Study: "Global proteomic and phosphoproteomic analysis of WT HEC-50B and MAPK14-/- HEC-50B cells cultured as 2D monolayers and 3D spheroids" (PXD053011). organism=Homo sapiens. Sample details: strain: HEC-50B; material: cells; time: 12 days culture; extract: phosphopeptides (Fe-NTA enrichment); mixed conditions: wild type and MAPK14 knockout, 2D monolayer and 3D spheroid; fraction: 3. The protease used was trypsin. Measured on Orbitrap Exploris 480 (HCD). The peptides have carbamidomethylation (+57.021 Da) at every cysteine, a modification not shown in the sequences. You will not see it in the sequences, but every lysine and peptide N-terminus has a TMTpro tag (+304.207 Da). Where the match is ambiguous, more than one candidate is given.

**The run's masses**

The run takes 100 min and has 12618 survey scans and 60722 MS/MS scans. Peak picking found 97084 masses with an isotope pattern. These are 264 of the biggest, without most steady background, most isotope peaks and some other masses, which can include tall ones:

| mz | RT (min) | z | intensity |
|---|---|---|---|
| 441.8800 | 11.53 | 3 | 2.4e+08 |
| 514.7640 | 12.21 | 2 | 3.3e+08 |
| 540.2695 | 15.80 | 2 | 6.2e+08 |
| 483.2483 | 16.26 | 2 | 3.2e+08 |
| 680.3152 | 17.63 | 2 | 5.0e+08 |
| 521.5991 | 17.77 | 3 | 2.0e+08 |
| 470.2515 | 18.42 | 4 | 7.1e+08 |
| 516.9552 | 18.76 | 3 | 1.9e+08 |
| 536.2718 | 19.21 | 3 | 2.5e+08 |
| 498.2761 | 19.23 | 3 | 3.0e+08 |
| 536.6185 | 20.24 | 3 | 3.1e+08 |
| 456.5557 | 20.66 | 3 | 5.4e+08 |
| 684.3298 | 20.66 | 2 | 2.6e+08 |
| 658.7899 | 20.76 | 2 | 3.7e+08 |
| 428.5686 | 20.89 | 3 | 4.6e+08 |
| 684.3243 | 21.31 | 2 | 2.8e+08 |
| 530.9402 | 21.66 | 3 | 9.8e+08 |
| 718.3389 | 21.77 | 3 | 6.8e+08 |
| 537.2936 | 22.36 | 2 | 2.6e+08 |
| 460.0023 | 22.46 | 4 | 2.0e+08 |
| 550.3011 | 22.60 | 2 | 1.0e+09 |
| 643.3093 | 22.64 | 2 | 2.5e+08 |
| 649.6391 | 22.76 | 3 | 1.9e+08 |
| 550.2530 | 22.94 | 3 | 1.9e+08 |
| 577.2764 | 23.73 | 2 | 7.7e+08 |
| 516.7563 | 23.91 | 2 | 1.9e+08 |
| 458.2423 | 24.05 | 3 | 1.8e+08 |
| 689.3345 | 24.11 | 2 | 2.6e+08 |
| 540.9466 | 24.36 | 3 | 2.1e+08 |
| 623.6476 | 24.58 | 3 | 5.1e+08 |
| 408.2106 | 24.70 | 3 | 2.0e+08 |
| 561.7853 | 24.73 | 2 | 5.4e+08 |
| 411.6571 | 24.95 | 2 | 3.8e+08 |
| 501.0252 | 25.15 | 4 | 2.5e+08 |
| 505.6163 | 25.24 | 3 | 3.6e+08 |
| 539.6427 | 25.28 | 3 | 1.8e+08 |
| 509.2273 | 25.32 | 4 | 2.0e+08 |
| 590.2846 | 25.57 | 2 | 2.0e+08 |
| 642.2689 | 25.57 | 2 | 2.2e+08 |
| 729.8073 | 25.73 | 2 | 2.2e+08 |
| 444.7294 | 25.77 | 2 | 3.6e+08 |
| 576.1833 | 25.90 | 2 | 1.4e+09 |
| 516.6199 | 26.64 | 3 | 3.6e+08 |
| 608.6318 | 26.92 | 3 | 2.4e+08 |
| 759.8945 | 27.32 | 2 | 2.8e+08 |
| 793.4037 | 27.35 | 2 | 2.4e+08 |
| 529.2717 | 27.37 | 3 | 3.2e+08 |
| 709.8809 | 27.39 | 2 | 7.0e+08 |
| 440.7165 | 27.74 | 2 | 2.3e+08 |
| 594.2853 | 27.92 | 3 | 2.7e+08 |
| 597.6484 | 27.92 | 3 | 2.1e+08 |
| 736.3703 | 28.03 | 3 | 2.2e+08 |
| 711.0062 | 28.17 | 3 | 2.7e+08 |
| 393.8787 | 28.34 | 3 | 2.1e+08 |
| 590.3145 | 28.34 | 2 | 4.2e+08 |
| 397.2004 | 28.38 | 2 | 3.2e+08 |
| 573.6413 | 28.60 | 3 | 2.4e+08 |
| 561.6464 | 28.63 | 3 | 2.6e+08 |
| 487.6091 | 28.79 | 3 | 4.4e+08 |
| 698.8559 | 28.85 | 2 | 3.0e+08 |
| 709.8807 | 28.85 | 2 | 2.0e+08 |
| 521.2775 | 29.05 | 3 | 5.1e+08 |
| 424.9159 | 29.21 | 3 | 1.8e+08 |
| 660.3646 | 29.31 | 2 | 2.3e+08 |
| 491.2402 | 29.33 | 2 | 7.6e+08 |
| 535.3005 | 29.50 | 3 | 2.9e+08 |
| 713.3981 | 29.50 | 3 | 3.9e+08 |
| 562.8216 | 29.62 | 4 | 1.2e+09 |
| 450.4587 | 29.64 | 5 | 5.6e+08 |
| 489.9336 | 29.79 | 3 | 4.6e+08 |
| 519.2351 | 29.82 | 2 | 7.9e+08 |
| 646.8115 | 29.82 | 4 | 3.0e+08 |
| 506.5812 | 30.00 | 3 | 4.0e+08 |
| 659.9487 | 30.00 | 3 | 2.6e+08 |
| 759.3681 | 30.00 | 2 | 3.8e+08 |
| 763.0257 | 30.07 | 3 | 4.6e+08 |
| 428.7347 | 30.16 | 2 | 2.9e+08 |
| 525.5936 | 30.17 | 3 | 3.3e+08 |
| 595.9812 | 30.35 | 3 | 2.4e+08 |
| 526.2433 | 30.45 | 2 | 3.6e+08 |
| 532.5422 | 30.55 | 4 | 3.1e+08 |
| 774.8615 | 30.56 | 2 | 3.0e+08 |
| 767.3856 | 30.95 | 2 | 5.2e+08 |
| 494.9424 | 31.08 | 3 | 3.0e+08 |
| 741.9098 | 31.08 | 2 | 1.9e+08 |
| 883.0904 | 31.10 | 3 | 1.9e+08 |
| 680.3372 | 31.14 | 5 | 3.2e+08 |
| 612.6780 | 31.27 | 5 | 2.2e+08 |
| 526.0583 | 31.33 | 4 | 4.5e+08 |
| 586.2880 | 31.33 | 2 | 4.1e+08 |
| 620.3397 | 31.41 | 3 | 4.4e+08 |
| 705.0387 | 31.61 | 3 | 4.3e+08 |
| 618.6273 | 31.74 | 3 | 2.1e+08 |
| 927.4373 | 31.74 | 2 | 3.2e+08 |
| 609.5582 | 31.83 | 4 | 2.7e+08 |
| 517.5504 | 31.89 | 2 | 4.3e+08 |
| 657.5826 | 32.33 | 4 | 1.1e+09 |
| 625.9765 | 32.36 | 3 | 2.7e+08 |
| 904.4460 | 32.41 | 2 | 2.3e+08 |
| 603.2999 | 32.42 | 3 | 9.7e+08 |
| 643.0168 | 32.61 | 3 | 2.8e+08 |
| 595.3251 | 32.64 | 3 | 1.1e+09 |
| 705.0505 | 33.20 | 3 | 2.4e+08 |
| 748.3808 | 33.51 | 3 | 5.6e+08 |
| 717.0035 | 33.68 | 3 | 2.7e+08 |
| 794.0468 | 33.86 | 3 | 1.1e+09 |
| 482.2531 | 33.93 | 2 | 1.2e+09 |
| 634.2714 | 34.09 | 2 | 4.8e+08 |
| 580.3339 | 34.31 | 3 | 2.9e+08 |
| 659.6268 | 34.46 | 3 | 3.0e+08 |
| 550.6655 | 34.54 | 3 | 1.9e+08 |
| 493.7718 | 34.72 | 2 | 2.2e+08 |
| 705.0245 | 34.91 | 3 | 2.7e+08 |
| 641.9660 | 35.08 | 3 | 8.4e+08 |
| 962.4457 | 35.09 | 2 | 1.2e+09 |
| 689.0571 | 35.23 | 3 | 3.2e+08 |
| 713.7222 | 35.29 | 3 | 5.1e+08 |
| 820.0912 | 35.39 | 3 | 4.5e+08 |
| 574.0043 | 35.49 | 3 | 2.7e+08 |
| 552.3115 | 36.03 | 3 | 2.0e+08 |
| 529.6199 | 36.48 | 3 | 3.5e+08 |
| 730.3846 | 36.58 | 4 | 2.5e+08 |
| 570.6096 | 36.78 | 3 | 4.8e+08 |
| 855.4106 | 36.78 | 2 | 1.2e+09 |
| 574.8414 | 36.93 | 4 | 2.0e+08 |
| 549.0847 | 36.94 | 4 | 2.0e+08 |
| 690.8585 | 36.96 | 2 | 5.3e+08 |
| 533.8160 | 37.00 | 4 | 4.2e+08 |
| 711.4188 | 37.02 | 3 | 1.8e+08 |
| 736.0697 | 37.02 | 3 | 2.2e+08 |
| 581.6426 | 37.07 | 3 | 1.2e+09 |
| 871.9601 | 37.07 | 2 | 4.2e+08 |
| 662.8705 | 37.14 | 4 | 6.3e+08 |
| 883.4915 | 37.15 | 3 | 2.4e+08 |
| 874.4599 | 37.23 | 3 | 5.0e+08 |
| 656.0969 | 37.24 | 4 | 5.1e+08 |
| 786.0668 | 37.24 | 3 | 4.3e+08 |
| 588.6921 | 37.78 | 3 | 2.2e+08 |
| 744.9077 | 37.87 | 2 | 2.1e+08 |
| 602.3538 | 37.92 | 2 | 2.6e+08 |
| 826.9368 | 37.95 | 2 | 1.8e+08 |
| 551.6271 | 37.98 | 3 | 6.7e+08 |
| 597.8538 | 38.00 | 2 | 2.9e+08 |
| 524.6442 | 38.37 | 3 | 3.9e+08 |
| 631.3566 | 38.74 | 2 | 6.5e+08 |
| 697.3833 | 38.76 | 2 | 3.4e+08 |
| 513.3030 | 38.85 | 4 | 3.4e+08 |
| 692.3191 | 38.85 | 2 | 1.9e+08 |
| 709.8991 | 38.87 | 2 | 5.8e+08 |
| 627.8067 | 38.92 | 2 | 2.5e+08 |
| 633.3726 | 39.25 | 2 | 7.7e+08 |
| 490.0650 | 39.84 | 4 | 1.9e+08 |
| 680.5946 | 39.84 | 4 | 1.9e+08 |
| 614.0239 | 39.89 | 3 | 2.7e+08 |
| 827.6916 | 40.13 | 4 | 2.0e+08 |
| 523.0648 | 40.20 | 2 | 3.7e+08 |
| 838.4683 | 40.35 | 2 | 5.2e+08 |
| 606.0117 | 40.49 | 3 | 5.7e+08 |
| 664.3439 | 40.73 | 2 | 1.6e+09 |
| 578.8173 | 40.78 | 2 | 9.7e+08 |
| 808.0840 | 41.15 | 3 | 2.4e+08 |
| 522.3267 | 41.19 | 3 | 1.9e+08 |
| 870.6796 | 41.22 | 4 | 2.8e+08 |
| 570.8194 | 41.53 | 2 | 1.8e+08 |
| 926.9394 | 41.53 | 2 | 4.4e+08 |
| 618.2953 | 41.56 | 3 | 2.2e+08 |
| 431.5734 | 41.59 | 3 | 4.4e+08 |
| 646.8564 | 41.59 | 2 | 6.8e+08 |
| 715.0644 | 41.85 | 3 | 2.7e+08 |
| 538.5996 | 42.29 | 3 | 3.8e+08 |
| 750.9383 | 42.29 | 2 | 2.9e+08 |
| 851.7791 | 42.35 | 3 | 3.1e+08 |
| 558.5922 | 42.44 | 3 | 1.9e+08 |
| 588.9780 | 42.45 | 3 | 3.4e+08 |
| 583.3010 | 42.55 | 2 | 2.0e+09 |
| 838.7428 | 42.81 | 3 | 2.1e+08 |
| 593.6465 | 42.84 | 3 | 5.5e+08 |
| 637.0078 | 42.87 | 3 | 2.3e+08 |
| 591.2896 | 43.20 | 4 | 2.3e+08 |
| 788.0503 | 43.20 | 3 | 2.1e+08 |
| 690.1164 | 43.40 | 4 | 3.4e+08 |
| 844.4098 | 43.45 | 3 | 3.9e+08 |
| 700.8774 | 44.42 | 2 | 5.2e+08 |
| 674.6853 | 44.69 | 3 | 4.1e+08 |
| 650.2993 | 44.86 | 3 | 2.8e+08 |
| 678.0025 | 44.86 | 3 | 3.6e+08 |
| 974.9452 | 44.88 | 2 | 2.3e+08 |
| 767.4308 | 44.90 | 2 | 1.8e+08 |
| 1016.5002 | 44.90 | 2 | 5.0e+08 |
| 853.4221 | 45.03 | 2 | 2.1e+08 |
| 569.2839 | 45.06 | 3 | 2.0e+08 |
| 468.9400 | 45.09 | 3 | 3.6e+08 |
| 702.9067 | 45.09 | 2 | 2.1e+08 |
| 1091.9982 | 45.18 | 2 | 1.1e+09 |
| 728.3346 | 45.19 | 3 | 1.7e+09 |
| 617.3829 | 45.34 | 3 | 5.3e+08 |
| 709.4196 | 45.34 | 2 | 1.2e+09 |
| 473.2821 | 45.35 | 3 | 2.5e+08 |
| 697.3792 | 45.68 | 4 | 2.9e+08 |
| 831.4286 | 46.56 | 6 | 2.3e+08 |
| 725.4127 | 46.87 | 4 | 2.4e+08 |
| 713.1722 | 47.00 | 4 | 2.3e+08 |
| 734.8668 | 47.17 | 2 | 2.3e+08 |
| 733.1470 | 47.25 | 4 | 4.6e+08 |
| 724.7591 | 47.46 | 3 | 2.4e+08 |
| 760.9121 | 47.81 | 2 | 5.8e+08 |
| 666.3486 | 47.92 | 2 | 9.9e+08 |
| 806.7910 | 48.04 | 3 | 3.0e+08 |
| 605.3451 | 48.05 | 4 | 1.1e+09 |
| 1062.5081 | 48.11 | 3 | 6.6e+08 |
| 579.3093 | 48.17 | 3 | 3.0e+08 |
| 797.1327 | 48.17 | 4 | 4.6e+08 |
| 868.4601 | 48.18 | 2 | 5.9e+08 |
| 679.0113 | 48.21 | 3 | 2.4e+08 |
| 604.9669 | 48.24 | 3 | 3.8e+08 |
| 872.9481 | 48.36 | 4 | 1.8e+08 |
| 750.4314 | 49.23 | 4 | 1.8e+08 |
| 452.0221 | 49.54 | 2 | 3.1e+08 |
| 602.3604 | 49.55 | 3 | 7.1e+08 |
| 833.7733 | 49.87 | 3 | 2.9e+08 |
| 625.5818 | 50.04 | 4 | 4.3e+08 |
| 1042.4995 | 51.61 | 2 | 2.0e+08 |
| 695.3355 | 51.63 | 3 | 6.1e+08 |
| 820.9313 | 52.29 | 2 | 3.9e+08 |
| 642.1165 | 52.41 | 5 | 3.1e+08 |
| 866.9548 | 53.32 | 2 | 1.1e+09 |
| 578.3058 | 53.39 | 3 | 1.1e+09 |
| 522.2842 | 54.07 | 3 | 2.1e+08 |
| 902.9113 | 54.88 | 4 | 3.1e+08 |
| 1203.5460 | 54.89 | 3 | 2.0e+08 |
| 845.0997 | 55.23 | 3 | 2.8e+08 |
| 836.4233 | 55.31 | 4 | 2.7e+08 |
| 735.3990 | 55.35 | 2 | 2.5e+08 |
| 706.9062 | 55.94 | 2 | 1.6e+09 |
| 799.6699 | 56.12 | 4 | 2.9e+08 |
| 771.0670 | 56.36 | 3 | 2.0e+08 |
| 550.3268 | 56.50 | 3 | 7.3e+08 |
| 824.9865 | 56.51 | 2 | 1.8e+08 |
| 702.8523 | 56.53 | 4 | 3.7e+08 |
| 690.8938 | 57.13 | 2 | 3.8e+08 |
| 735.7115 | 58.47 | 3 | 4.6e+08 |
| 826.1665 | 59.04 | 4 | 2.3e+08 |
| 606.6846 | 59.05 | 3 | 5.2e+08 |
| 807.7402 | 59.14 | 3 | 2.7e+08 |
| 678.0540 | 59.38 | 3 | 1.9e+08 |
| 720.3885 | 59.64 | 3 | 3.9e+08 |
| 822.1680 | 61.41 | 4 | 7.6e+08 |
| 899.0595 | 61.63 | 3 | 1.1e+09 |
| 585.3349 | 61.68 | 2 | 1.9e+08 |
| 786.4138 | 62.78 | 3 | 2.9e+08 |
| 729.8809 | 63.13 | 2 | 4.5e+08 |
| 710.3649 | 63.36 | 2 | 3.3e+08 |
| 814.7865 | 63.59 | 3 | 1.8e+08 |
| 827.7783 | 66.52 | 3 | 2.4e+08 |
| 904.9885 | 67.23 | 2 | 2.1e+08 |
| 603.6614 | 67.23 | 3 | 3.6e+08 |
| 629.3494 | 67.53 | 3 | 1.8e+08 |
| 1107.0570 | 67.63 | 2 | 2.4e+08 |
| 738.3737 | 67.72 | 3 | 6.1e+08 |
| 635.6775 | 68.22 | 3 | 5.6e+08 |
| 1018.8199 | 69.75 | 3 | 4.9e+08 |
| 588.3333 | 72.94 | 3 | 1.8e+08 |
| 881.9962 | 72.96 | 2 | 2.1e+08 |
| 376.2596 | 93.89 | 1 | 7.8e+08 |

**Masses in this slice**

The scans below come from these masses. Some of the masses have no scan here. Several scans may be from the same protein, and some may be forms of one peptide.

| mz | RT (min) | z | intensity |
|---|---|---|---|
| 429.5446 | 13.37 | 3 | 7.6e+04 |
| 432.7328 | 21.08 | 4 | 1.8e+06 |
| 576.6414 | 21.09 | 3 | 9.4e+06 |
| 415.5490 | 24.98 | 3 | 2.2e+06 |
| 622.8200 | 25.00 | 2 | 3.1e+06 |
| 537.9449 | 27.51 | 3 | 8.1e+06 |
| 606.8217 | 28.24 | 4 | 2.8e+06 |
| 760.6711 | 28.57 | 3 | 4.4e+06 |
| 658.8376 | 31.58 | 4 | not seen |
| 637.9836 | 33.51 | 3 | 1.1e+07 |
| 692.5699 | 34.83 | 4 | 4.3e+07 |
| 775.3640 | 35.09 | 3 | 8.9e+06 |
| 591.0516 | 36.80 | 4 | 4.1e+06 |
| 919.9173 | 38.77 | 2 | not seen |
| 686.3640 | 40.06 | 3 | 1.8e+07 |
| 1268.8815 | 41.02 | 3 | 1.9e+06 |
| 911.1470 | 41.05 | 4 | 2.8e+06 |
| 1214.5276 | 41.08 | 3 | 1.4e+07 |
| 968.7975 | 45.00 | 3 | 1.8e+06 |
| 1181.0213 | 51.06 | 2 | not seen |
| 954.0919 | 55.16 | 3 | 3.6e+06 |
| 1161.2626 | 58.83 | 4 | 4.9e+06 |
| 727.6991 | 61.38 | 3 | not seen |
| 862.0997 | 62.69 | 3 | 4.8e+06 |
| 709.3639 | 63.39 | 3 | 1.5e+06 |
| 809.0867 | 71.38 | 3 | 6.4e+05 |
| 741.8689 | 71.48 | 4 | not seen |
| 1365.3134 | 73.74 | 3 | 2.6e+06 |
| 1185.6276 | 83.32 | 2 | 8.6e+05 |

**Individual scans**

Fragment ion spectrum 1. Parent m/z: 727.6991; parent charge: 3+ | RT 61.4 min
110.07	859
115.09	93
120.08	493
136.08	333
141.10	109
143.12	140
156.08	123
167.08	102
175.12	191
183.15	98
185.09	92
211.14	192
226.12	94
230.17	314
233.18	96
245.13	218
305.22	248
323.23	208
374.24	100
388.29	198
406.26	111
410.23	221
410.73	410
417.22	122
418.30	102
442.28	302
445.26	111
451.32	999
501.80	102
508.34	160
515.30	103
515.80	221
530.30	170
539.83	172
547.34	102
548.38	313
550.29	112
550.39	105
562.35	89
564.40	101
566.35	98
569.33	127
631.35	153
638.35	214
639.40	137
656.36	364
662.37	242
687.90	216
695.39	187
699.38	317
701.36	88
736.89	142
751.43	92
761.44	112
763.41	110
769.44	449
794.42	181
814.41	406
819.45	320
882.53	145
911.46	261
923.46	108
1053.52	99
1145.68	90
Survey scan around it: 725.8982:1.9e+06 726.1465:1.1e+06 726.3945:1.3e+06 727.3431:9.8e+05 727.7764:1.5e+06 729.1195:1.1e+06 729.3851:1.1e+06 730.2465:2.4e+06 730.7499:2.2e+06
Matched peaks: immonium Y (136.08); y1+ (175.12); whole tag (305.22); b1+ (406.26); y3+ (417.22); y4+ (530.30); b2+ (569.33); y5+ (631.35); b3-H2O+ (638.35); b3+ (656.36); b4-H2O+ (751.43); b4+ (769.44); y6+ (794.42); b5+ (882.53); y7+ (923.46)
Putative peptide: TYSILCSEEYTIQNR
Match confidence: 99%
Protein: Cohesin subunit SA-1 (STAG1, Q8WVM7)

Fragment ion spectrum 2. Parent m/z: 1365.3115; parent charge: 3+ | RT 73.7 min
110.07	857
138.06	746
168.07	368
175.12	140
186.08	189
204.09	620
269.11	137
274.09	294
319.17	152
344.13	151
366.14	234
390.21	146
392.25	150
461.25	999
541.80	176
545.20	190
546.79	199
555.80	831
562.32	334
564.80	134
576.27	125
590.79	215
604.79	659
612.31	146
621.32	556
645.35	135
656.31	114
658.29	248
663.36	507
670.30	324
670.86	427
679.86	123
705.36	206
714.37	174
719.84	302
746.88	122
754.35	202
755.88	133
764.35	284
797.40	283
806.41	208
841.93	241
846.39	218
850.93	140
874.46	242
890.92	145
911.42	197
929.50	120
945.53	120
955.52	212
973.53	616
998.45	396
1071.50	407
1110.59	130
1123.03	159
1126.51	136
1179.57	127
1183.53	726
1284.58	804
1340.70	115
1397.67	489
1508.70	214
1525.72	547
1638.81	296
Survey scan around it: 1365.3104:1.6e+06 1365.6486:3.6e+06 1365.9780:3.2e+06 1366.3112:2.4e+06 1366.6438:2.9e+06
Matched peaks: immonium H (110.07); y1+ (175.12); internal HM (269.11); y3+ (319.17); internal PMD (344.13); y4+ (390.21); b1+ (392.25); y5+ (461.25); internal PMDSN (545.20); b8-H3PO4++ (555.80); b3-H2O+ (562.32); y6+ (576.27); b8++ (604.79); b9-H3PO4++ (621.32); internal PMDSNL (658.29); b4-H3PO4+ (663.36); b9++ (670.30); b10-H3PO4++ (670.86); b11-H3PO4++ (714.37); b10++ (719.84); b11-H2O++ (754.35); y8+ (764.35); b14-H3PO4++ (850.93); b6-H3PO4+ (874.46); b14-H2O++ (890.92); y9+ (911.42); b7-H3PO4+ (973.53); y10+ (998.45); b7+ (1071.50); b8-H3PO4+ (1110.59); b19-H3PO4++ (1123.03); y11+ (1126.51); b20-H3PO4++ (1179.57); y12+ (1183.53); y13+ (1284.58); b10-H3PO4+ (1340.70); y14+ (1397.67); y16+ (1638.81)
Putative peptide: STST(ph)PNVHMVSTTAPMDSNLIQLTGQSFSTDAAGSR
Match confidence: 55%
Competing matches: STS(ph)TPNVHMVSTTAPMDSNLIQLTGQSFSTDAAGSR 35%; ST(ph)STPNVHMVSTTAPMDSNLIQLTGQSFSTDAAGSR 10%
Protein: Serine/threonine-protein kinase A-Raf (ARAF, P10398)

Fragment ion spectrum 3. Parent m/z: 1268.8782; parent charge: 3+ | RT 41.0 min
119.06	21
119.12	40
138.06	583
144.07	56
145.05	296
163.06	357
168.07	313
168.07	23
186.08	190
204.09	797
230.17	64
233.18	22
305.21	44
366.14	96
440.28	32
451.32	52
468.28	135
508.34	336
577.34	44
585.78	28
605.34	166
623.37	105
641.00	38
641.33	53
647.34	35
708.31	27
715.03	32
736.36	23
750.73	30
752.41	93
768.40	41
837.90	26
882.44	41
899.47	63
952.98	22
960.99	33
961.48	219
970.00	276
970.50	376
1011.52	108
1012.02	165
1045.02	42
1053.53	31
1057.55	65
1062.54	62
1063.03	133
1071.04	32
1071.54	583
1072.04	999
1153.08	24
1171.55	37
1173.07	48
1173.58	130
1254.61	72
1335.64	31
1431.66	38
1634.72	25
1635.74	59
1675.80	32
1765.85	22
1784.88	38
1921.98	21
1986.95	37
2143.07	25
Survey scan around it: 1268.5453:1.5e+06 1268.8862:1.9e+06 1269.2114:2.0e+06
Matched peaks: oxonium HexNAc fragment (138.06); oxonium HexNAc fragment (144.07); oxonium HexNAc-2H2O (168.07); oxonium HexNAc-H2O (186.08); oxonium HexNAc (204.09); whole tag (305.21); oxonium HexHexNAc (366.14); a1+ (440.28); y1+ (451.32); b1+ (468.28); y2+ (508.34); a2+ (577.34); b7-NH3++ (585.78); b2+ (605.34); y3+ (623.37); y10++ (736.36); y4+ (752.41); b3+ (768.40); b4+ (882.44); y5+ (899.47); Y0++ (970.00); Y0++ 13C (970.50); y7+ (1057.55); Y1++ (1071.54); Y1++ 13C (1072.04); Y2++ (1173.07); Y2++ 13C (1173.58)
Putative peptide: YHYN(HexNAc2Hex9)GTFEDGK via the M+1 peak
Match confidence: 90%
Protein: Peptidyl-prolyl cis-trans isomerase FKBP10 (FKBP10, Q96AY3)

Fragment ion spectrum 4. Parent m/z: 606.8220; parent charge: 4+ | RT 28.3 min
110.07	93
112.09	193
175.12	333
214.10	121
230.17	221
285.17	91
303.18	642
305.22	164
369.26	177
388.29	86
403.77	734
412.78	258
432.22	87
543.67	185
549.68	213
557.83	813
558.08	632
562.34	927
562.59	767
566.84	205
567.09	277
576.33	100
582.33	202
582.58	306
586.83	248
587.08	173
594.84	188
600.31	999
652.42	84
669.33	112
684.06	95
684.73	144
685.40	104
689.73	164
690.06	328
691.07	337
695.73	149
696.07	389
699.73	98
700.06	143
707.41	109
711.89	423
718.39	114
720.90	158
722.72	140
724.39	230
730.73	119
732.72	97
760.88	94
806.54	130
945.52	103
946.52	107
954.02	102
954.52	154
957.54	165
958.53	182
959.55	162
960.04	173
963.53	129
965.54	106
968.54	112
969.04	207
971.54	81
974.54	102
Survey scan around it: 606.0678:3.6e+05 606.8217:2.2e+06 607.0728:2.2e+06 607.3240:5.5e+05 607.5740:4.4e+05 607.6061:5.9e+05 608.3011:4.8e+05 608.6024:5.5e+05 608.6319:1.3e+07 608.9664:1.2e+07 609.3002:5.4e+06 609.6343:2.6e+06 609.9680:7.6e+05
Matched peaks: immonium H (110.07); immonium R-NH3 (112.09); y1+ (175.12); y2-H2O+ (285.17); y2+ (303.18); whole tag (305.22); b1++ (369.26); b2-H3PO4++ (403.77); y3+ (432.22); precursor-H3PO4++++ (582.33); precursor-H3PO4++++ 13C (582.58); y8-H3PO4++ (594.84); y5+ (600.31); y6-H3PO4+ (669.33); y10-H3PO4++ (711.89); y10++ (760.88); b2-H3PO4+ (806.54)
Putative peptide: KS(ph)PHSKS(ph)PAEQR
Match confidence: 95%
Protein: Serine/threonine-protein kinase A-Raf (ARAF, P10398)

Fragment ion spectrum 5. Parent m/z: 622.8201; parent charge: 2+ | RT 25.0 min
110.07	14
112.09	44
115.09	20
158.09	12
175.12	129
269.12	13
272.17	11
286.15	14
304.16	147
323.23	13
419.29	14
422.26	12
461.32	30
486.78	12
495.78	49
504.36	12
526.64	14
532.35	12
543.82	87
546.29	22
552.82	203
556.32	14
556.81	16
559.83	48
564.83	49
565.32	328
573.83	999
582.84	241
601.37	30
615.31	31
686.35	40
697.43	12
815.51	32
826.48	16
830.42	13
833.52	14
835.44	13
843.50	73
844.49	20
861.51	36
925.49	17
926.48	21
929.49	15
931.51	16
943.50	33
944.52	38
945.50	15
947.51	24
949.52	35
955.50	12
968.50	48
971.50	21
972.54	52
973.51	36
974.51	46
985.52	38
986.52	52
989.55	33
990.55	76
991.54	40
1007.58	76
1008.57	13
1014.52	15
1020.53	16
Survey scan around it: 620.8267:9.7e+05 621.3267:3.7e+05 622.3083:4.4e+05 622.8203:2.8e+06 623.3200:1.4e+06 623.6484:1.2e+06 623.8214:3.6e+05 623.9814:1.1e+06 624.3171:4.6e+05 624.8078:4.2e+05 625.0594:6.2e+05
Matched peaks: immonium R-NH3 (112.09); y1-NH3+ (158.09); y1+ (175.12); y2-H2O+ (286.15); y2+ (304.16); b5-H3PO4++ (422.26); b1+ (461.32); b6-H3PO4++ (486.78); a2+ (504.36); b2+ (532.35); y4+ (546.29); precursor-H3PO4++ (573.83); b3-H3PO4+ (601.37); y5-H3PO4+ (615.31); y6-H3PO4+ (686.35); b5-H3PO4+ (843.50); b6-H3PO4+ (972.54)
Putative peptide: RAS(ph)LEER
Match confidence: 99%
Protein: Peroxisome biogenesis factor 10 (PEX10, O60683)

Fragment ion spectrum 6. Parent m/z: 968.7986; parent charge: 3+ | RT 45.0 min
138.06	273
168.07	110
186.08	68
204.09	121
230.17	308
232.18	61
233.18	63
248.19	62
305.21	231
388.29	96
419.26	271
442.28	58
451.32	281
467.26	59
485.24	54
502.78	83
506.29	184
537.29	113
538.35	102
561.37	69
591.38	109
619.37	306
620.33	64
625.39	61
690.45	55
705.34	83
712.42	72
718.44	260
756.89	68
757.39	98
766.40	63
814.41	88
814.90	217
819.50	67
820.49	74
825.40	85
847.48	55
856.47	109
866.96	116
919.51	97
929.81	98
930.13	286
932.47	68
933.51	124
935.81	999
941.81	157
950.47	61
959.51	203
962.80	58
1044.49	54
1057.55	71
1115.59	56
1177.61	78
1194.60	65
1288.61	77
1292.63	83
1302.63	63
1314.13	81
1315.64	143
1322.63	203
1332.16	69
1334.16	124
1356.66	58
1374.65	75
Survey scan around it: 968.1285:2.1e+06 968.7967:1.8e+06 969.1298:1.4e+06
Matched peaks: whole tag (305.21); b1+ (419.26); y1+ (451.32); b2+ (506.29); y2+ (538.35); a3+ (591.38); b3+ (619.37); y3+ (625.39); a4+ (690.45); y4+ (712.42); b4+ (718.44); y12-H3PO4++ (756.89); y12-H3PO4++ 13C (757.39); y13-H3PO4++ (814.41); y13-H3PO4++ 13C (814.90); b5+ (819.50); b5+ 13C (820.49); y6+ (856.47); y8+ (1057.55); b9+ (1177.61); b10+ (1292.63)
Putative peptide: NSLVTGGEDDRMS(ph)VNSGSSSSK via the M+2 peak
Match confidence: 85%
Competing matches: NSLVTGGEDDRMSVNS(ph)GSSSSK via the M+2 peak 10%
Protein: Cohesin subunit SA-1 (STAG1, Q8WVM7)

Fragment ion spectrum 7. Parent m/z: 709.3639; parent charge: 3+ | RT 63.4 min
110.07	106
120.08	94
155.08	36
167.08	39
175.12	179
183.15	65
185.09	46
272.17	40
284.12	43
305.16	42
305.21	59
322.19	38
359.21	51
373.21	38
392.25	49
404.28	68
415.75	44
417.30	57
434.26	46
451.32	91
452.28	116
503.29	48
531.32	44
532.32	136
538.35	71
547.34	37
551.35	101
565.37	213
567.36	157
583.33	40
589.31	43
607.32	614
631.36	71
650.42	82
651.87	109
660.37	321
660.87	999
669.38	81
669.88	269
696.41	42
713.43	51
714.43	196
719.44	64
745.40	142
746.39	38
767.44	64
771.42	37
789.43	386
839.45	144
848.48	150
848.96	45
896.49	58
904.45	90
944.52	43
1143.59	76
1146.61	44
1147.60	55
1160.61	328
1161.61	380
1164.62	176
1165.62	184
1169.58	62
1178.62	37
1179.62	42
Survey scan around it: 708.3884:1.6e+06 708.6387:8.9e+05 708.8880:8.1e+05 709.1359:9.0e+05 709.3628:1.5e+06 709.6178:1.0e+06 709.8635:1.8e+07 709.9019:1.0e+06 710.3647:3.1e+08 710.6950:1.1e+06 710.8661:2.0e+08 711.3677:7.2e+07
Matched peaks: y1+ (175.12); y2+ (272.17); whole tag (305.21); b1+ (434.26); b2+ (547.34); y5+ (567.36); b4-H3PO4+ (745.40); y7+ (767.44); y8+ (896.49)
Putative peptide: ELS(ph)EITTAEAEPVVPR via the M+1 peak
Match confidence: 75%
Competing matches: ELSEIT(ph)TAEAEPVVPR via the M+1 peak 5%
Protein: Hamartin (TSC1, Q92574)

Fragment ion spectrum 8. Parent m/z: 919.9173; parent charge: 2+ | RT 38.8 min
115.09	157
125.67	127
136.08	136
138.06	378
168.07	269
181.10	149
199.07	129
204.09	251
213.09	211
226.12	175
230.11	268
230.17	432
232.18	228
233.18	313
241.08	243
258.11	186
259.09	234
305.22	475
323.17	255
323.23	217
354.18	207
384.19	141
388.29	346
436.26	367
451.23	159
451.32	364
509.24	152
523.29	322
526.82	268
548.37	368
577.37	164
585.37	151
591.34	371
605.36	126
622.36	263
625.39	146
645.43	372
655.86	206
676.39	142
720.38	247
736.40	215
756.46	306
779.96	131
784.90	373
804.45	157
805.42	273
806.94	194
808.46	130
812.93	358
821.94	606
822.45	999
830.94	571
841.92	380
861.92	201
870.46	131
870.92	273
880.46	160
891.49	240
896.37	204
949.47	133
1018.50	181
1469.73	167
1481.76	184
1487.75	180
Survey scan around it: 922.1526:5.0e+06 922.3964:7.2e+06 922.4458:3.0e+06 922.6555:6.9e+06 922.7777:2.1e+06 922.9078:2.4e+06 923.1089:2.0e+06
Matched peaks: whole tag (305.22); b1+ (436.26); y1+ (451.32); b2+ (523.29); b3+ (622.36); y3+ (625.39); b4+ (736.40); b5-H2O+ (805.42); b6+ (880.46); b7-H3PO4+ (949.47)
Putative peptide: MSVNSGS(ph)S(ph)SSK
Match confidence: 45%
Competing matches: MSVNS(ph)GSS(ph)SSK 35%
Protein: Cohesin subunit SA-1 (STAG1, Q8WVM7)

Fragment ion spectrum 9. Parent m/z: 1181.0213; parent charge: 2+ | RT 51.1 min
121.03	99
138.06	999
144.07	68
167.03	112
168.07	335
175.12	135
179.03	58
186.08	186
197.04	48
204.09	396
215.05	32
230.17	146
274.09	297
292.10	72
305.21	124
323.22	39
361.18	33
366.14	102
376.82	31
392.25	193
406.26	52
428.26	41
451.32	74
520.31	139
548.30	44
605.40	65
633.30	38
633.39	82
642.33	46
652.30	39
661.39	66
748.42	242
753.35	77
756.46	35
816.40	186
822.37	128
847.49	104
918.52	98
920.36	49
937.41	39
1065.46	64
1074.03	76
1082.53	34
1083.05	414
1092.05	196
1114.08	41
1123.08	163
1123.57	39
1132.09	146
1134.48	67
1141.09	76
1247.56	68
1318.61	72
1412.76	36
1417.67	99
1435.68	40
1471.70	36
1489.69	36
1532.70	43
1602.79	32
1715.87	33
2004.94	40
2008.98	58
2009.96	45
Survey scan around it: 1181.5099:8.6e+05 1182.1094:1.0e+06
Matched peaks: y1+ (175.12); whole tag (305.21); y3+ (361.18); b1+ (392.25); b2+ (520.31); a3+ (605.40); b3+ (633.39); y5+ (652.30); b4+ (748.42); y6+ (753.35); y7-H3PO4+ (822.37); b5+ (847.49); b6+ (918.52); y7+ (920.36); y8-H3PO4+ (937.41); y9-H3PO4+ (1065.46)
Putative peptide: SQIDVALS(ph)QDS(ph)TYQGER
Match confidence: 95%
Protein: Regulator of nonsense transcripts 1 (UPF1, Q92900)

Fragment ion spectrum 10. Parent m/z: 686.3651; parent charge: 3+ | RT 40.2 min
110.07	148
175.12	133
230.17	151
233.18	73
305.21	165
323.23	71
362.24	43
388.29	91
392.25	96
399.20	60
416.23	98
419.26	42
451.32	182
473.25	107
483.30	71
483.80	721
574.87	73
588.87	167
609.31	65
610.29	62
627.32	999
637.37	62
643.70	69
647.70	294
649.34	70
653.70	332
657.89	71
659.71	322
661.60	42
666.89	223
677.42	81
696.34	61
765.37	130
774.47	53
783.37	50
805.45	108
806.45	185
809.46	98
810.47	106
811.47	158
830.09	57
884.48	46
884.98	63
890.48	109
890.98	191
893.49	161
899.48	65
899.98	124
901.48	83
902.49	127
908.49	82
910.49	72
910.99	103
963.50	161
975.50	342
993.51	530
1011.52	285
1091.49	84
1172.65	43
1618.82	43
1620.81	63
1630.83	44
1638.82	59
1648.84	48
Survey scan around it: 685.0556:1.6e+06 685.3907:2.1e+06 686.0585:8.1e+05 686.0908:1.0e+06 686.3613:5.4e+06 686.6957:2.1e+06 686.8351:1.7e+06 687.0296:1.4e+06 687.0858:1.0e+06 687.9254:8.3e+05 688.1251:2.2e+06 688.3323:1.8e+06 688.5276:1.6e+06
Matched peaks: y1+ (175.12); whole tag (305.21); b1+ (362.24); y4-NH3+ (399.20); y4+ (416.23); b2+ (419.26); y5+ (473.25); b4++ (483.80); b6++ (588.87); y7-H2O+ (609.31); y7-NH3+ (610.29); y7+ (627.32); precursor-H3PO4+++ (653.70); b8-H3PO4++ (666.89); y8-H3PO4+ (696.34); y9-H3PO4+ (783.37); y11-H3PO4+ (993.51); y11+ (1091.49); y13-H2O+ (1620.81); y13+ (1638.82)
Putative peptide: GGKDPLSS(ph)PGGPGSR
Match confidence: 85%
Protein: Echinoderm microtubule-associated protein-like 3 (EML3, Q32P44)

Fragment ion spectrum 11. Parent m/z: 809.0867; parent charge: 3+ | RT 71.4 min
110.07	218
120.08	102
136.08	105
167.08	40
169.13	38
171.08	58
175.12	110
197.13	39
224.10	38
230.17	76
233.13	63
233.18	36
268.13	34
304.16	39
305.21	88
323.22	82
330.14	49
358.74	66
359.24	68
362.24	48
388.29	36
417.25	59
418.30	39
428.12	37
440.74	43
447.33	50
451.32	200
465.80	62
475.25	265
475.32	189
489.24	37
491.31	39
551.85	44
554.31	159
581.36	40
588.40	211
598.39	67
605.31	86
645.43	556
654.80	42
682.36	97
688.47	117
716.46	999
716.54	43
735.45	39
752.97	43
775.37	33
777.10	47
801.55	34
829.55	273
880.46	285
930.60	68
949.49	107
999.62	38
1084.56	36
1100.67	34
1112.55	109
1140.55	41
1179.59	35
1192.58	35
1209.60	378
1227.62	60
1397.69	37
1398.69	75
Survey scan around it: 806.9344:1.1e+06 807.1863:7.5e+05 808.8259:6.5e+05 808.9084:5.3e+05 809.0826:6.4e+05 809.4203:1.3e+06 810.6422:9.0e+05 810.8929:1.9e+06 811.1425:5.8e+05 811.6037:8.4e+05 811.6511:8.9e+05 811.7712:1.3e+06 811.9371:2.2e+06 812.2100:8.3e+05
Matched peaks: immonium H (110.07); immonium Y (136.08); y1+ (175.12); y2+ (304.16); whole tag (305.21); b1+ (362.24); y3+ (417.25); internal PYS(ph) (428.12); y7++ (440.74); a2+ (447.33); y8-H3PO4++ (475.25); b2+ (475.32); y4+ (554.31); b3+ (588.40); y10-H3PO4++ (605.31); b4+ (645.43); y5+ (682.36); a5+ (688.47); b5+ (716.46); a6+ (801.55); b6+ (829.55); y7+ (880.46); b7+ (930.60); y8-H3PO4+ (949.49); b8-H2O+ (999.62); b9-H2O+ (1100.67); y9-H3PO4+ (1112.55); y10-H3PO4+ (1209.60)
Putative peptide: GLLGALTSTPYS(ph)PTQHLER
Match confidence: 99%
Protein: CYFIP-related Rac1 interactor B (CYRIB, Q9NUQ9)

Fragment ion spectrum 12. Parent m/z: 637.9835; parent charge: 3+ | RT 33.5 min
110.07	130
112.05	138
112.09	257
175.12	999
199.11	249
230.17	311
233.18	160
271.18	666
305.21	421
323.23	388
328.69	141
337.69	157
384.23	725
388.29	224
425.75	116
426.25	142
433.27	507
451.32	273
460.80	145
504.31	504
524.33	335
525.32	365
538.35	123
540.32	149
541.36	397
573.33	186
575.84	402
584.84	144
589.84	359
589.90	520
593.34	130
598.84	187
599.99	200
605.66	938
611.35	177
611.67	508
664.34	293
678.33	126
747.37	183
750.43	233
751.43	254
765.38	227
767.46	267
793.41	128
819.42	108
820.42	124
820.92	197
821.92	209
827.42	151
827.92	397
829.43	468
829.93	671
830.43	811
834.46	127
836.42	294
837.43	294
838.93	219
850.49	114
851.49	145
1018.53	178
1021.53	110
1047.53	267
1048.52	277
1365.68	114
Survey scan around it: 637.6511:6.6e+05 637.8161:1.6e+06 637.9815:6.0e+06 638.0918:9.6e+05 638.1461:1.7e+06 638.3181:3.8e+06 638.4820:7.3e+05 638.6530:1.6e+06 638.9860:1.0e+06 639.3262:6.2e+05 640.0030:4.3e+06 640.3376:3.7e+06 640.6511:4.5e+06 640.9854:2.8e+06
Matched peaks: immonium R-NH3 (112.09); y1+ (175.12); y4++ (271.18); whole tag (305.21); y6++ (384.23); y7-H3PO4++ (425.75); b1+ (433.27); b2+ (504.31); y4-NH3+ (524.33); y4+ (541.36); internal PEPLR (593.34); b3+ (664.34); b4-H2O+ (747.37); y6-NH3+ (750.43); b4+ (765.38); y6+ (767.46); b5+ (836.42); b5+ 13C (837.43); y7-H3PO4+ (850.49); b7-H3PO4+ (1047.53); b7-H3PO4+ 13C (1048.52)
Putative peptide: QACTAQT(ph)PEPLRR
Match confidence: 99%
Protein: Ras GTPase-activating-like protein IQGAP3 (IQGAP3, Q86VI3)

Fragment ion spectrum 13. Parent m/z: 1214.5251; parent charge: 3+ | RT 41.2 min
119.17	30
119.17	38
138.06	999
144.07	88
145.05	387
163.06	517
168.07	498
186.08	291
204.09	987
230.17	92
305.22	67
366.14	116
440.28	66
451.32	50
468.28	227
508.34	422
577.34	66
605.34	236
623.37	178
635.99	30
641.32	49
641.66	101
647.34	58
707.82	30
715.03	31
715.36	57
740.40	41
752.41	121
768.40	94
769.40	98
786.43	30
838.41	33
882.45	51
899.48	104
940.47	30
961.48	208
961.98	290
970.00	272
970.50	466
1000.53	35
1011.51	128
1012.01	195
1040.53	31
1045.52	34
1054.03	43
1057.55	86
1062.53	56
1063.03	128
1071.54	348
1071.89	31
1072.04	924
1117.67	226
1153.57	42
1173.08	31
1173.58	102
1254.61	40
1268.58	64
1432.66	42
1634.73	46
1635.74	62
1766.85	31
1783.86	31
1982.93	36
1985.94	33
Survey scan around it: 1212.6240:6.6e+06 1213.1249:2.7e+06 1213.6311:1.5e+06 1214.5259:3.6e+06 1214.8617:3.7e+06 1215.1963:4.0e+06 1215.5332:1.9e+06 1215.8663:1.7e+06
Matched peaks: oxonium HexNAc fragment (138.06); oxonium HexNAc fragment (144.07); oxonium HexNAc-2H2O (168.07); oxonium HexNAc-H2O (186.08); oxonium HexNAc (204.09); whole tag (305.22); oxonium HexHexNAc (366.14); a1+ (440.28); y1+ (451.32); b1+ (468.28); y2+ (508.34); a2+ (577.34); b2+ (605.34); y3+ (623.37); b9-NH3++ (707.82); a3+ (740.40); y4+ (752.41); b3+ (768.40); b4+ (882.45); y5+ (899.48); Y0++ (970.00); Y0++ 13C (970.50); y6+ (1000.53); y7+ (1057.55); Y1++ (1071.54); Y2++ (1173.08)
Putative peptide: YHYN(HexNAc2Hex8)GTFEDGK
Match confidence: 90%
Protein: Peptidyl-prolyl cis-trans isomerase FKBP10 (FKBP10, Q96AY3)

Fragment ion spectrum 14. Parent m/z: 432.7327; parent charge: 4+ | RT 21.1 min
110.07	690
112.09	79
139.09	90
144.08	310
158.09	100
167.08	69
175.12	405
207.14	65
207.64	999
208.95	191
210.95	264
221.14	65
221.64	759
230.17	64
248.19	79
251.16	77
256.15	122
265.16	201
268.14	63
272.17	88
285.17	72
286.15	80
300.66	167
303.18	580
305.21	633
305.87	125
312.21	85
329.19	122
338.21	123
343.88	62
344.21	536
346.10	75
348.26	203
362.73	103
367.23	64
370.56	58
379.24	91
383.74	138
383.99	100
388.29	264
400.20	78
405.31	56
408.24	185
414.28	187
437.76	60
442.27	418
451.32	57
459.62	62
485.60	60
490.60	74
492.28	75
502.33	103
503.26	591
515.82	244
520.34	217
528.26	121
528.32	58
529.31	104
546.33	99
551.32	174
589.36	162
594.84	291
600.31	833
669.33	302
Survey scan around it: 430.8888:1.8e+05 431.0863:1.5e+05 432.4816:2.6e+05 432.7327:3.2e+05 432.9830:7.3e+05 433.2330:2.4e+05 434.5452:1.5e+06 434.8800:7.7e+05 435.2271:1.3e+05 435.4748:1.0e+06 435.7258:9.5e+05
Compared with scan 4, the neutral mass is about 696.36 Da lighter. Shared peaks include that scan's y1+, y2+ and y5+.
Matched peaks: immonium H (110.07); immonium R-NH3 (112.09); y1-NH3+ (158.09); y1+ (175.12); b1++ (221.64); b2-H2O++ (256.15); b2++ (265.16); y2-H2O+ (285.17); y2-NH3+ (286.15); y5++ (300.66); y2+ (303.18); whole tag (305.21); precursor-H3PO4++++ (408.24); a1+ (414.28); b1+ (442.27); internal SK-H2O (502.33); y4+ (503.26); b4-H3PO4++ (515.82); internal SK (520.34); b2+ (529.31); y7-H3PO4++ (551.32); y8-H3PO4++ (594.84); y5+ (600.31); y6-H3PO4+ (669.33)
Putative peptide: HSKS(ph)PAEQR
Match confidence: 99%
Protein: Serine/threonine-protein kinase A-Raf (ARAF, P10398)

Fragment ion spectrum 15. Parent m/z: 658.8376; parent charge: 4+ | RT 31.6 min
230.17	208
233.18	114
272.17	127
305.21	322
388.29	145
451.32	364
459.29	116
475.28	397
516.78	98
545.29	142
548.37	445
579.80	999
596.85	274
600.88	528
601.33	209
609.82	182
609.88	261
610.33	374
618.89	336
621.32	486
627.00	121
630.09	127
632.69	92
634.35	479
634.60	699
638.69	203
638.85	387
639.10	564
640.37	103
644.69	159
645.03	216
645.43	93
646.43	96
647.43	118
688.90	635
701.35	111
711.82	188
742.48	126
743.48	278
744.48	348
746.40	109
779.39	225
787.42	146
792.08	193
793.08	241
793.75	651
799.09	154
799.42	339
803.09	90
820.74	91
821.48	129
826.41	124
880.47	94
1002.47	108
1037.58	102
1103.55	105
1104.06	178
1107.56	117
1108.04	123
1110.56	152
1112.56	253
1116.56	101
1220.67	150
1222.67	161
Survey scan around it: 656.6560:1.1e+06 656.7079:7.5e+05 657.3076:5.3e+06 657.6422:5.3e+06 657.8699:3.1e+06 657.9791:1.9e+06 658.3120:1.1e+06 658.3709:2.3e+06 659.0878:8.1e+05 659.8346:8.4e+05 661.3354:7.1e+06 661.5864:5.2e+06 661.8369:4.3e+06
Matched peaks: whole tag (305.21); y1+ (451.32); b8++ (516.78); b9++ (545.29); b10-H3PO4++ (579.80); y9++ (596.85); b4+ (621.32); precursor-H3PO4++++ (634.35); precursor-H3PO4++++ 13C (634.60); y10++ (640.37); y3-H2O+ (646.43); y3-NH3+ (647.43); y11++ (688.90); b12-H2O++ (711.82); b6+ (779.39); y5-NH3+ (821.48); y19++ (1107.56)
Putative peptide: GGSDGTPRGS(ph)PSPASVSSGRK
Match confidence: 90%
Protein: Serine/threonine-protein kinase A-Raf (ARAF, P10398)

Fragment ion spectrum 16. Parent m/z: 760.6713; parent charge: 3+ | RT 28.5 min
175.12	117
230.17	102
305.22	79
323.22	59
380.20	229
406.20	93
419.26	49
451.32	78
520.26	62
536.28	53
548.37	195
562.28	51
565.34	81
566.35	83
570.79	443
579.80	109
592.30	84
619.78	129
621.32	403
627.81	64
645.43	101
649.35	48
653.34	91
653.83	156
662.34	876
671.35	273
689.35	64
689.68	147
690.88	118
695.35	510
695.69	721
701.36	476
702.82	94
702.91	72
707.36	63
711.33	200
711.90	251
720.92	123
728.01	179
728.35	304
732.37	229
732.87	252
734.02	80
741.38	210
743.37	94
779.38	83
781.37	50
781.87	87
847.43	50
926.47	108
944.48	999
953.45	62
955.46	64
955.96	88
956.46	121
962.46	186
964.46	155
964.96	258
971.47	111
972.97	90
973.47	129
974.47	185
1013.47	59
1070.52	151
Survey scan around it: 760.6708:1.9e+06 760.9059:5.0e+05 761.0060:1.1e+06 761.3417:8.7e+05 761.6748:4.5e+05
Matched peaks: y1+ (175.12); whole tag (305.22); y4+ (406.20); b2+ (419.26); b9-H3PO4++ (536.28); y6+ (592.30); b10-H3PO4++ (619.78); b4+ (621.32); y14-H3PO4++ (662.34); y14-NH3++ (702.82); y14++ (711.33); precursor-H3PO4+++ (728.01); precursor-H3PO4+++ 13C (728.35); y8-NH3+ (743.37); y9+ (847.43); y10-H2O+ (926.47); y10+ (944.48); y12-H3PO4+ (1070.52)
Putative peptide: GGSDGT(ph)PRGS(ph)PSPASVSSGR
Match confidence: 95%
Protein: Serine/threonine-protein kinase A-Raf (ARAF, P10398)

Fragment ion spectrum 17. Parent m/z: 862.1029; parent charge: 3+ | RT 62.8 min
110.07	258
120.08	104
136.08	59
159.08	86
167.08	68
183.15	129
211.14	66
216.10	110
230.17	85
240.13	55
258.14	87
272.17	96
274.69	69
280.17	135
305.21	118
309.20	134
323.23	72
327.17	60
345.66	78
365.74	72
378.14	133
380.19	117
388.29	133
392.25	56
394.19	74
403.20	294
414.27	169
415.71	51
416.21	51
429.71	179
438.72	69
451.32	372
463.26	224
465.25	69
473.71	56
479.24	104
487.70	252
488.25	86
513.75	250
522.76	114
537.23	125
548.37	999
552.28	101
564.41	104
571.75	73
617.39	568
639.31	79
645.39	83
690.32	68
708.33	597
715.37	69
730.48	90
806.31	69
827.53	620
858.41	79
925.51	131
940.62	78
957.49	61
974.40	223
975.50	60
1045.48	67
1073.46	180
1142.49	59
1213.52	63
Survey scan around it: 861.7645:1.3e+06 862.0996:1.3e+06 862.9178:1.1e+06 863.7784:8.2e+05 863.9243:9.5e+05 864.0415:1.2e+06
Matched peaks: internal SA (159.08); internal LP-CO (183.15); internal LP (211.14); internal SQ (216.10); internal AVS-H2O (240.13); internal AVS (258.14); y2++ (274.69); whole tag (305.21); y3-H3PO4++ (309.20); y4-H3PO4++ (365.74); internal PLS(ph) (378.14); b1+ (392.25); y5-H3PO4++ (414.27); y1+ (451.32); y5++ (463.26); y2+ (548.37); b2+ (552.28); y3-H3PO4+ (617.39); b3+ (639.31); b4-H3PO4+ (708.33); y3+ (715.37); y4-H3PO4+ (730.48); b4+ (806.31); y5-H3PO4+ (827.53); y5+ (925.51); y6-H3PO4+ (940.62); b6+ (974.40); b7-H3PO4+ (975.50); b7+ (1073.46); b8-H2O+ (1142.49); b9-H2O+ (1213.52)
Putative peptide: SCSS(ph)PAVSAVSQLPLS(ph)PK via the M+1 peak
Match confidence: 95%
Protein: Little elongation complex subunit 1 (ICE1, Q9Y2F5)

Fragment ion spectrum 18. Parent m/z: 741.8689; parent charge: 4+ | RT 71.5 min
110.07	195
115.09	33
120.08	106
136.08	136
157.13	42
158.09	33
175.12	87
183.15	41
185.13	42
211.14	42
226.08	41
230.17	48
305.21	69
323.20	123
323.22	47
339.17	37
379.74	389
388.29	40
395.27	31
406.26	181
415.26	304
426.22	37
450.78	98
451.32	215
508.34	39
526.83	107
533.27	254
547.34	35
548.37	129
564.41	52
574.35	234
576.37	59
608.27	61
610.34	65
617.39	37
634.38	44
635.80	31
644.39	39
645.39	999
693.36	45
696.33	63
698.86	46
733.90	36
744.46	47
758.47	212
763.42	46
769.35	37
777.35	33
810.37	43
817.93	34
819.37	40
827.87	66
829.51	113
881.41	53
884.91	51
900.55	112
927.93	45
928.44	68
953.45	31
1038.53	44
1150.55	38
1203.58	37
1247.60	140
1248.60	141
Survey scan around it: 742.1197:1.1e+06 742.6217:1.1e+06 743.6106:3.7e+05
Matched peaks: immonium H (110.07); immonium Y (136.08); y4++ (379.74); b1+ (406.26); y5++ (415.26); y6++ (450.78); y1+ (451.32); y2+ (564.41); y4+ (758.47); y5+ (829.51); y6+ (900.55)
Putative peptide: TGVGY(ph)PQ(deam)LSAVMECADAAHGLK
Match confidence: 35%
Competing matches: TGVGY(ph)PQLSAVMECADAAHGLK via the M+1 peak 20%; TGVGYPQLS(ph)AVMECADAAHGLK via the M+1 peak 5%
Protein: GMP reductase 2 (GMPR2, Q9P2T1), if the peptide is right

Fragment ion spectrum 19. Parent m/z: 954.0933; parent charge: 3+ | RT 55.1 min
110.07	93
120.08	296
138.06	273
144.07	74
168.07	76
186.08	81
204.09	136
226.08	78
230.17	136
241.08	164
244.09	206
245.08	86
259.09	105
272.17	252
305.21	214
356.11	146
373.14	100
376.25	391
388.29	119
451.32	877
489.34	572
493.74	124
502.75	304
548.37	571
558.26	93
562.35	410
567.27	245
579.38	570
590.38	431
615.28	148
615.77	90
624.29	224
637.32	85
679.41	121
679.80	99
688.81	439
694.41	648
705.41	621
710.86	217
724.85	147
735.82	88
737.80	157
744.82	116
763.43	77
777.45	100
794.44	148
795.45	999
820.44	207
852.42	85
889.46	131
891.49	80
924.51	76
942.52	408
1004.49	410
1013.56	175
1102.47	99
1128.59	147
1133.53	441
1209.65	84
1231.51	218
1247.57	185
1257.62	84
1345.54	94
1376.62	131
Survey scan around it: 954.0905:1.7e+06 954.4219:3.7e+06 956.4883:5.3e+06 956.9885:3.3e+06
Matched peaks: immonium F (120.08); internal EN-H2O (226.08); internal EE-H2O (241.08); internal EN (244.09); internal DE (245.08); internal EE (259.09); whole tag (305.21); internal ENE (373.14); b1+ (376.25); y1+ (451.32); b2+ (489.34); y2-NH3+ (562.35); y2+ (579.38); b3+ (590.38); y3+ (694.41); b4+ (705.41); y4-H2O+ (777.45); y4+ (795.45); b5+ (820.44); b6-H3PO4+ (889.46); y5-H2O+ (924.51); y5+ (942.52); b7-H3PO4+ (1004.49); y6+ (1013.56); b7+ (1102.47); y7+ (1128.59); b8-H3PO4+ (1133.53); b8+ (1231.51); b9-H3PO4+ (1247.57); b9+ (1345.54); b10-H3PO4+ (1376.62)
Putative peptide: ALTDDS(ph)DENEEEDAFTDQK
Match confidence: 99%
Protein: InaD-like protein (PATJ, Q8NI35)

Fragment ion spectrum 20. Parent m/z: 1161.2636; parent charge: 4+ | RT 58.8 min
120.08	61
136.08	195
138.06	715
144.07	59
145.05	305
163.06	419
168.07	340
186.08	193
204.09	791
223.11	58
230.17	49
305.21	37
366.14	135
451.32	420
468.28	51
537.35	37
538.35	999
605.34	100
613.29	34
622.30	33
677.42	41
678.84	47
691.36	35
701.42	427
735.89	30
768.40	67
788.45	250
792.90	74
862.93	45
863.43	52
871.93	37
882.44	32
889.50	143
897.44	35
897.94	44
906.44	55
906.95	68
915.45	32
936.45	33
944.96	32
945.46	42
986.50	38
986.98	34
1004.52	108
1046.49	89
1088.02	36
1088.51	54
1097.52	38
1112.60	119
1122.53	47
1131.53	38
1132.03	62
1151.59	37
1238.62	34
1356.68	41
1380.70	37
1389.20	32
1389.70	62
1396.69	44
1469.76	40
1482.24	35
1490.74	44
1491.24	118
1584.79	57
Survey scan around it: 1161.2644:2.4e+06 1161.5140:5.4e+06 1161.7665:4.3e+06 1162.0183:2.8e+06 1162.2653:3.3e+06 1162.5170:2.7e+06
Matched peaks: immonium F (120.08); immonium Y (136.08); oxonium HexNAc fragment (138.06); oxonium HexNAc fragment (144.07); oxonium HexNAc-2H2O (168.07); oxonium HexNAc-H2O (186.08); oxonium HexNAc (204.09); whole tag (305.21); oxonium HexHexNAc (366.14); y1+ (451.32); b1+ (468.28); y2+ (538.35); b2+ (605.34); b9++ (691.36); y3+ (701.42); b3+ (768.40); y4+ (788.45); b4+ (882.44); y5+ (889.50); b14-NH3++ (936.45); b14++ (944.96); b14++ 13C (945.46); y6+ (1004.52); y7+ (1151.59); y8+ (1238.62); Y0++ (1389.20); Y0++ 13C (1389.70); y10+ (1396.69); Y1++ (1490.74); Y1++ 13C (1491.24)
Putative peptide: YHYN(HexNAc2Hex9)GTLLDGTSFDTSYSK
Match confidence: 90%
Protein: Peptidyl-prolyl cis-trans isomerase FKBP10 (FKBP10, Q96AY3)

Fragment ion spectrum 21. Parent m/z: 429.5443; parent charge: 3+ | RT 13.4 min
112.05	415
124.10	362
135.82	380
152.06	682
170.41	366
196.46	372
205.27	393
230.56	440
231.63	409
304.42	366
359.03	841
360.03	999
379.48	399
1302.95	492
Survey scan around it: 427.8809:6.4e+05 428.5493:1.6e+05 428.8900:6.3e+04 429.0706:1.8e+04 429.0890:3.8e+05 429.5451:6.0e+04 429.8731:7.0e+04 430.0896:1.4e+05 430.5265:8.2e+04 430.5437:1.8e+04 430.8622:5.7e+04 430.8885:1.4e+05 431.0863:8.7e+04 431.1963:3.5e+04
Matched peaks: none made
Putative peptide: unassigned

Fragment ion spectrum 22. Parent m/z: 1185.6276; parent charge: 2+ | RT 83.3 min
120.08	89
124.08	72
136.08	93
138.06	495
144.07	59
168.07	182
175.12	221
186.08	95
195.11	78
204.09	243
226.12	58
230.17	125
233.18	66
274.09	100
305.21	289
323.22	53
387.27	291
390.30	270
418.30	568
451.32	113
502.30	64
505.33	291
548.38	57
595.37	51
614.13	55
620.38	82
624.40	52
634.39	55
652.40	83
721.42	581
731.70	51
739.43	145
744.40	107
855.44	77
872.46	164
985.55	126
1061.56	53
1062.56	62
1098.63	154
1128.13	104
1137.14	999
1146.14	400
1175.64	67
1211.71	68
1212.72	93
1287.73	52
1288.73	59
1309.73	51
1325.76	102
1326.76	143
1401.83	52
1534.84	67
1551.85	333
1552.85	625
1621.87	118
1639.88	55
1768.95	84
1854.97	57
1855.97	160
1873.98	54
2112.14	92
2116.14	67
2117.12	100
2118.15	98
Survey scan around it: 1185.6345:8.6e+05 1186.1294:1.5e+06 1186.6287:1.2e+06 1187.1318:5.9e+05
Matched peaks: immonium F (120.08); y1+ (175.12); whole tag (305.21); y3+ (387.27); a1+ (390.30); b1+ (418.30); y4+ (502.30); b2+ (505.33); a3+ (624.40); b3-H2O+ (634.39); b3+ (652.40); b4-H3PO4+ (721.42); y6+ (744.40); y7-NH3+ (855.44); y7+ (872.46); y8+ (985.55); b7-H3PO4+ (1061.56); b7-H3PO4+ 13C (1062.56); y9+ (1098.63); y10+ (1211.71); y10+ 13C (1212.72); b9-H3PO4+ (1287.73); b9-H3PO4+ 13C (1288.73); y11+ (1325.76); y11+ 13C (1326.76); y13+ (1551.85); y16-H3PO4+ (1854.97)
Putative peptide: LSFS(ph)PENILIQNQDIVR
Match confidence: 99%
Protein: Little elongation complex subunit 1 (ICE1, Q9Y2F5)

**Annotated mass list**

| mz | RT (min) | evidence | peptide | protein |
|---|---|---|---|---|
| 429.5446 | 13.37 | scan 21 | unlabelled | - |
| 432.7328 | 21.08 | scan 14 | HSKS(ph)PAEQR | ARAF |
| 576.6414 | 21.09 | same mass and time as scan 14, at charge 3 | HSKS(ph)PAEQR | ARAF |
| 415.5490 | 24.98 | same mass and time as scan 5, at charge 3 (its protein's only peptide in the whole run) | RAS(ph)LEER | PEX10 (rests on one peptide) |
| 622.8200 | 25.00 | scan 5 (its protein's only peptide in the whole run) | RAS(ph)LEER | PEX10 (rests on one peptide) |
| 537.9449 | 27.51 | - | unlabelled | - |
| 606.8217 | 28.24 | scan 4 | KS(ph)PHSKS(ph)PAEQR | ARAF |
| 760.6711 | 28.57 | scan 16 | GGSDGT(ph)PRGS(ph)PSPASVSSGR | ARAF |
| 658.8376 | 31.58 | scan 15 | GGSDGTPRGS(ph)PSPASVSSGRK | ARAF |
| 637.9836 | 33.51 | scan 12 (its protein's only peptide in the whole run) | QACTAQT(ph)PEPLRR | IQGAP3 (rests on one peptide) |
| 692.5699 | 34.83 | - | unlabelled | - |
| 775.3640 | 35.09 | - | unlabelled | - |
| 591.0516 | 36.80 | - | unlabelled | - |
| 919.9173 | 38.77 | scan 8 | MSVNSGS(ph)S(ph)SSK (site uncertain) | STAG1 |
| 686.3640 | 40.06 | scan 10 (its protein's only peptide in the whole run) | GGKDPLSS(ph)PGGPGSR | EML3 (rests on one peptide) |
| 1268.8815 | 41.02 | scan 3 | YHYN(HexNAc2Hex9)GTFEDGK via the M+1 peak | FKBP10 |
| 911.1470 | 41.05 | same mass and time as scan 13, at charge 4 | YHYN(HexNAc2Hex8)GTFEDGK | FKBP10 |
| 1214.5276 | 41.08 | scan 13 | YHYN(HexNAc2Hex8)GTFEDGK | FKBP10 |
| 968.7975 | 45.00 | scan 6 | NSLVTGGEDDRMS(ph)VNSGSSSSK via the M+2 peak (site uncertain) | STAG1 |
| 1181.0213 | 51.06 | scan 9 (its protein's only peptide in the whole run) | SQIDVALS(ph)QDS(ph)TYQGER | UPF1 (rests on one peptide) |
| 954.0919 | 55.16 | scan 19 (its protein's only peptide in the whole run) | ALTDDS(ph)DENEEEDAFTDQK | PATJ (rests on one peptide) |
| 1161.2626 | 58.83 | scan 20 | YHYN(HexNAc2Hex9)GTLLDGTSFDTSYSK | FKBP10 |
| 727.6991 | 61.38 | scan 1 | TYSILCSEEYTIQNR | STAG1 |
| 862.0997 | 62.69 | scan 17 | SCSS(ph)PAVSAVSQLPLS(ph)PK via the M+1 peak | ICE1 |
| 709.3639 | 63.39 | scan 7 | ELS(ph)EITTAEAEPVVPR via the M+1 peak (site uncertain) | TSC1 |
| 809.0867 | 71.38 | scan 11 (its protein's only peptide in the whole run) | GLLGALTSTPYS(ph)PTQHLER | CYRIB (rests on one peptide) |
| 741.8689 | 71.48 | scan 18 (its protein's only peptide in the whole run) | TGVGY(ph)PQ(deam)LSAVMECADAAHGLK (only a guess) | GMPR2, if the peptide is right (rests on one peptide) |
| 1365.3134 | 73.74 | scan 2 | STST(ph)PNVHMVSTTAPMDSNLIQLTGQSFSTDAAGSR (site uncertain) | ARAF |
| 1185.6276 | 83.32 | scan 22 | LSFS(ph)PENILIQNQDIVR | ICE1 |

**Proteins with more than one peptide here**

- Scans 1, 6 and 8: 3 peptides of Cohesin subunit SA-1 (STAG1, Q8WVM7). These scans cover residues 639-653 and 1050-1071 of its 1258 residues.
- Scans 2, 4, 14, 15 and 16: 5 peptides of Serine/threonine-protein kinase A-Raf (ARAF, P10398). These scans cover residues 212-279 of its 606 residues.
- Scans 3, 13 and 20: 2 peptides of Peptidyl-prolyl cis-trans isomerase FKBP10 (FKBP10, Q96AY3). These scans cover residues 67-77 and 179-197 of its 582 residues.
- Scans 17 and 22: 2 peptides of Little elongation complex subunit 1 (ICE1, Q9Y2F5). These scans cover residues 957-973 and 1888-1905 of its 2266 residues.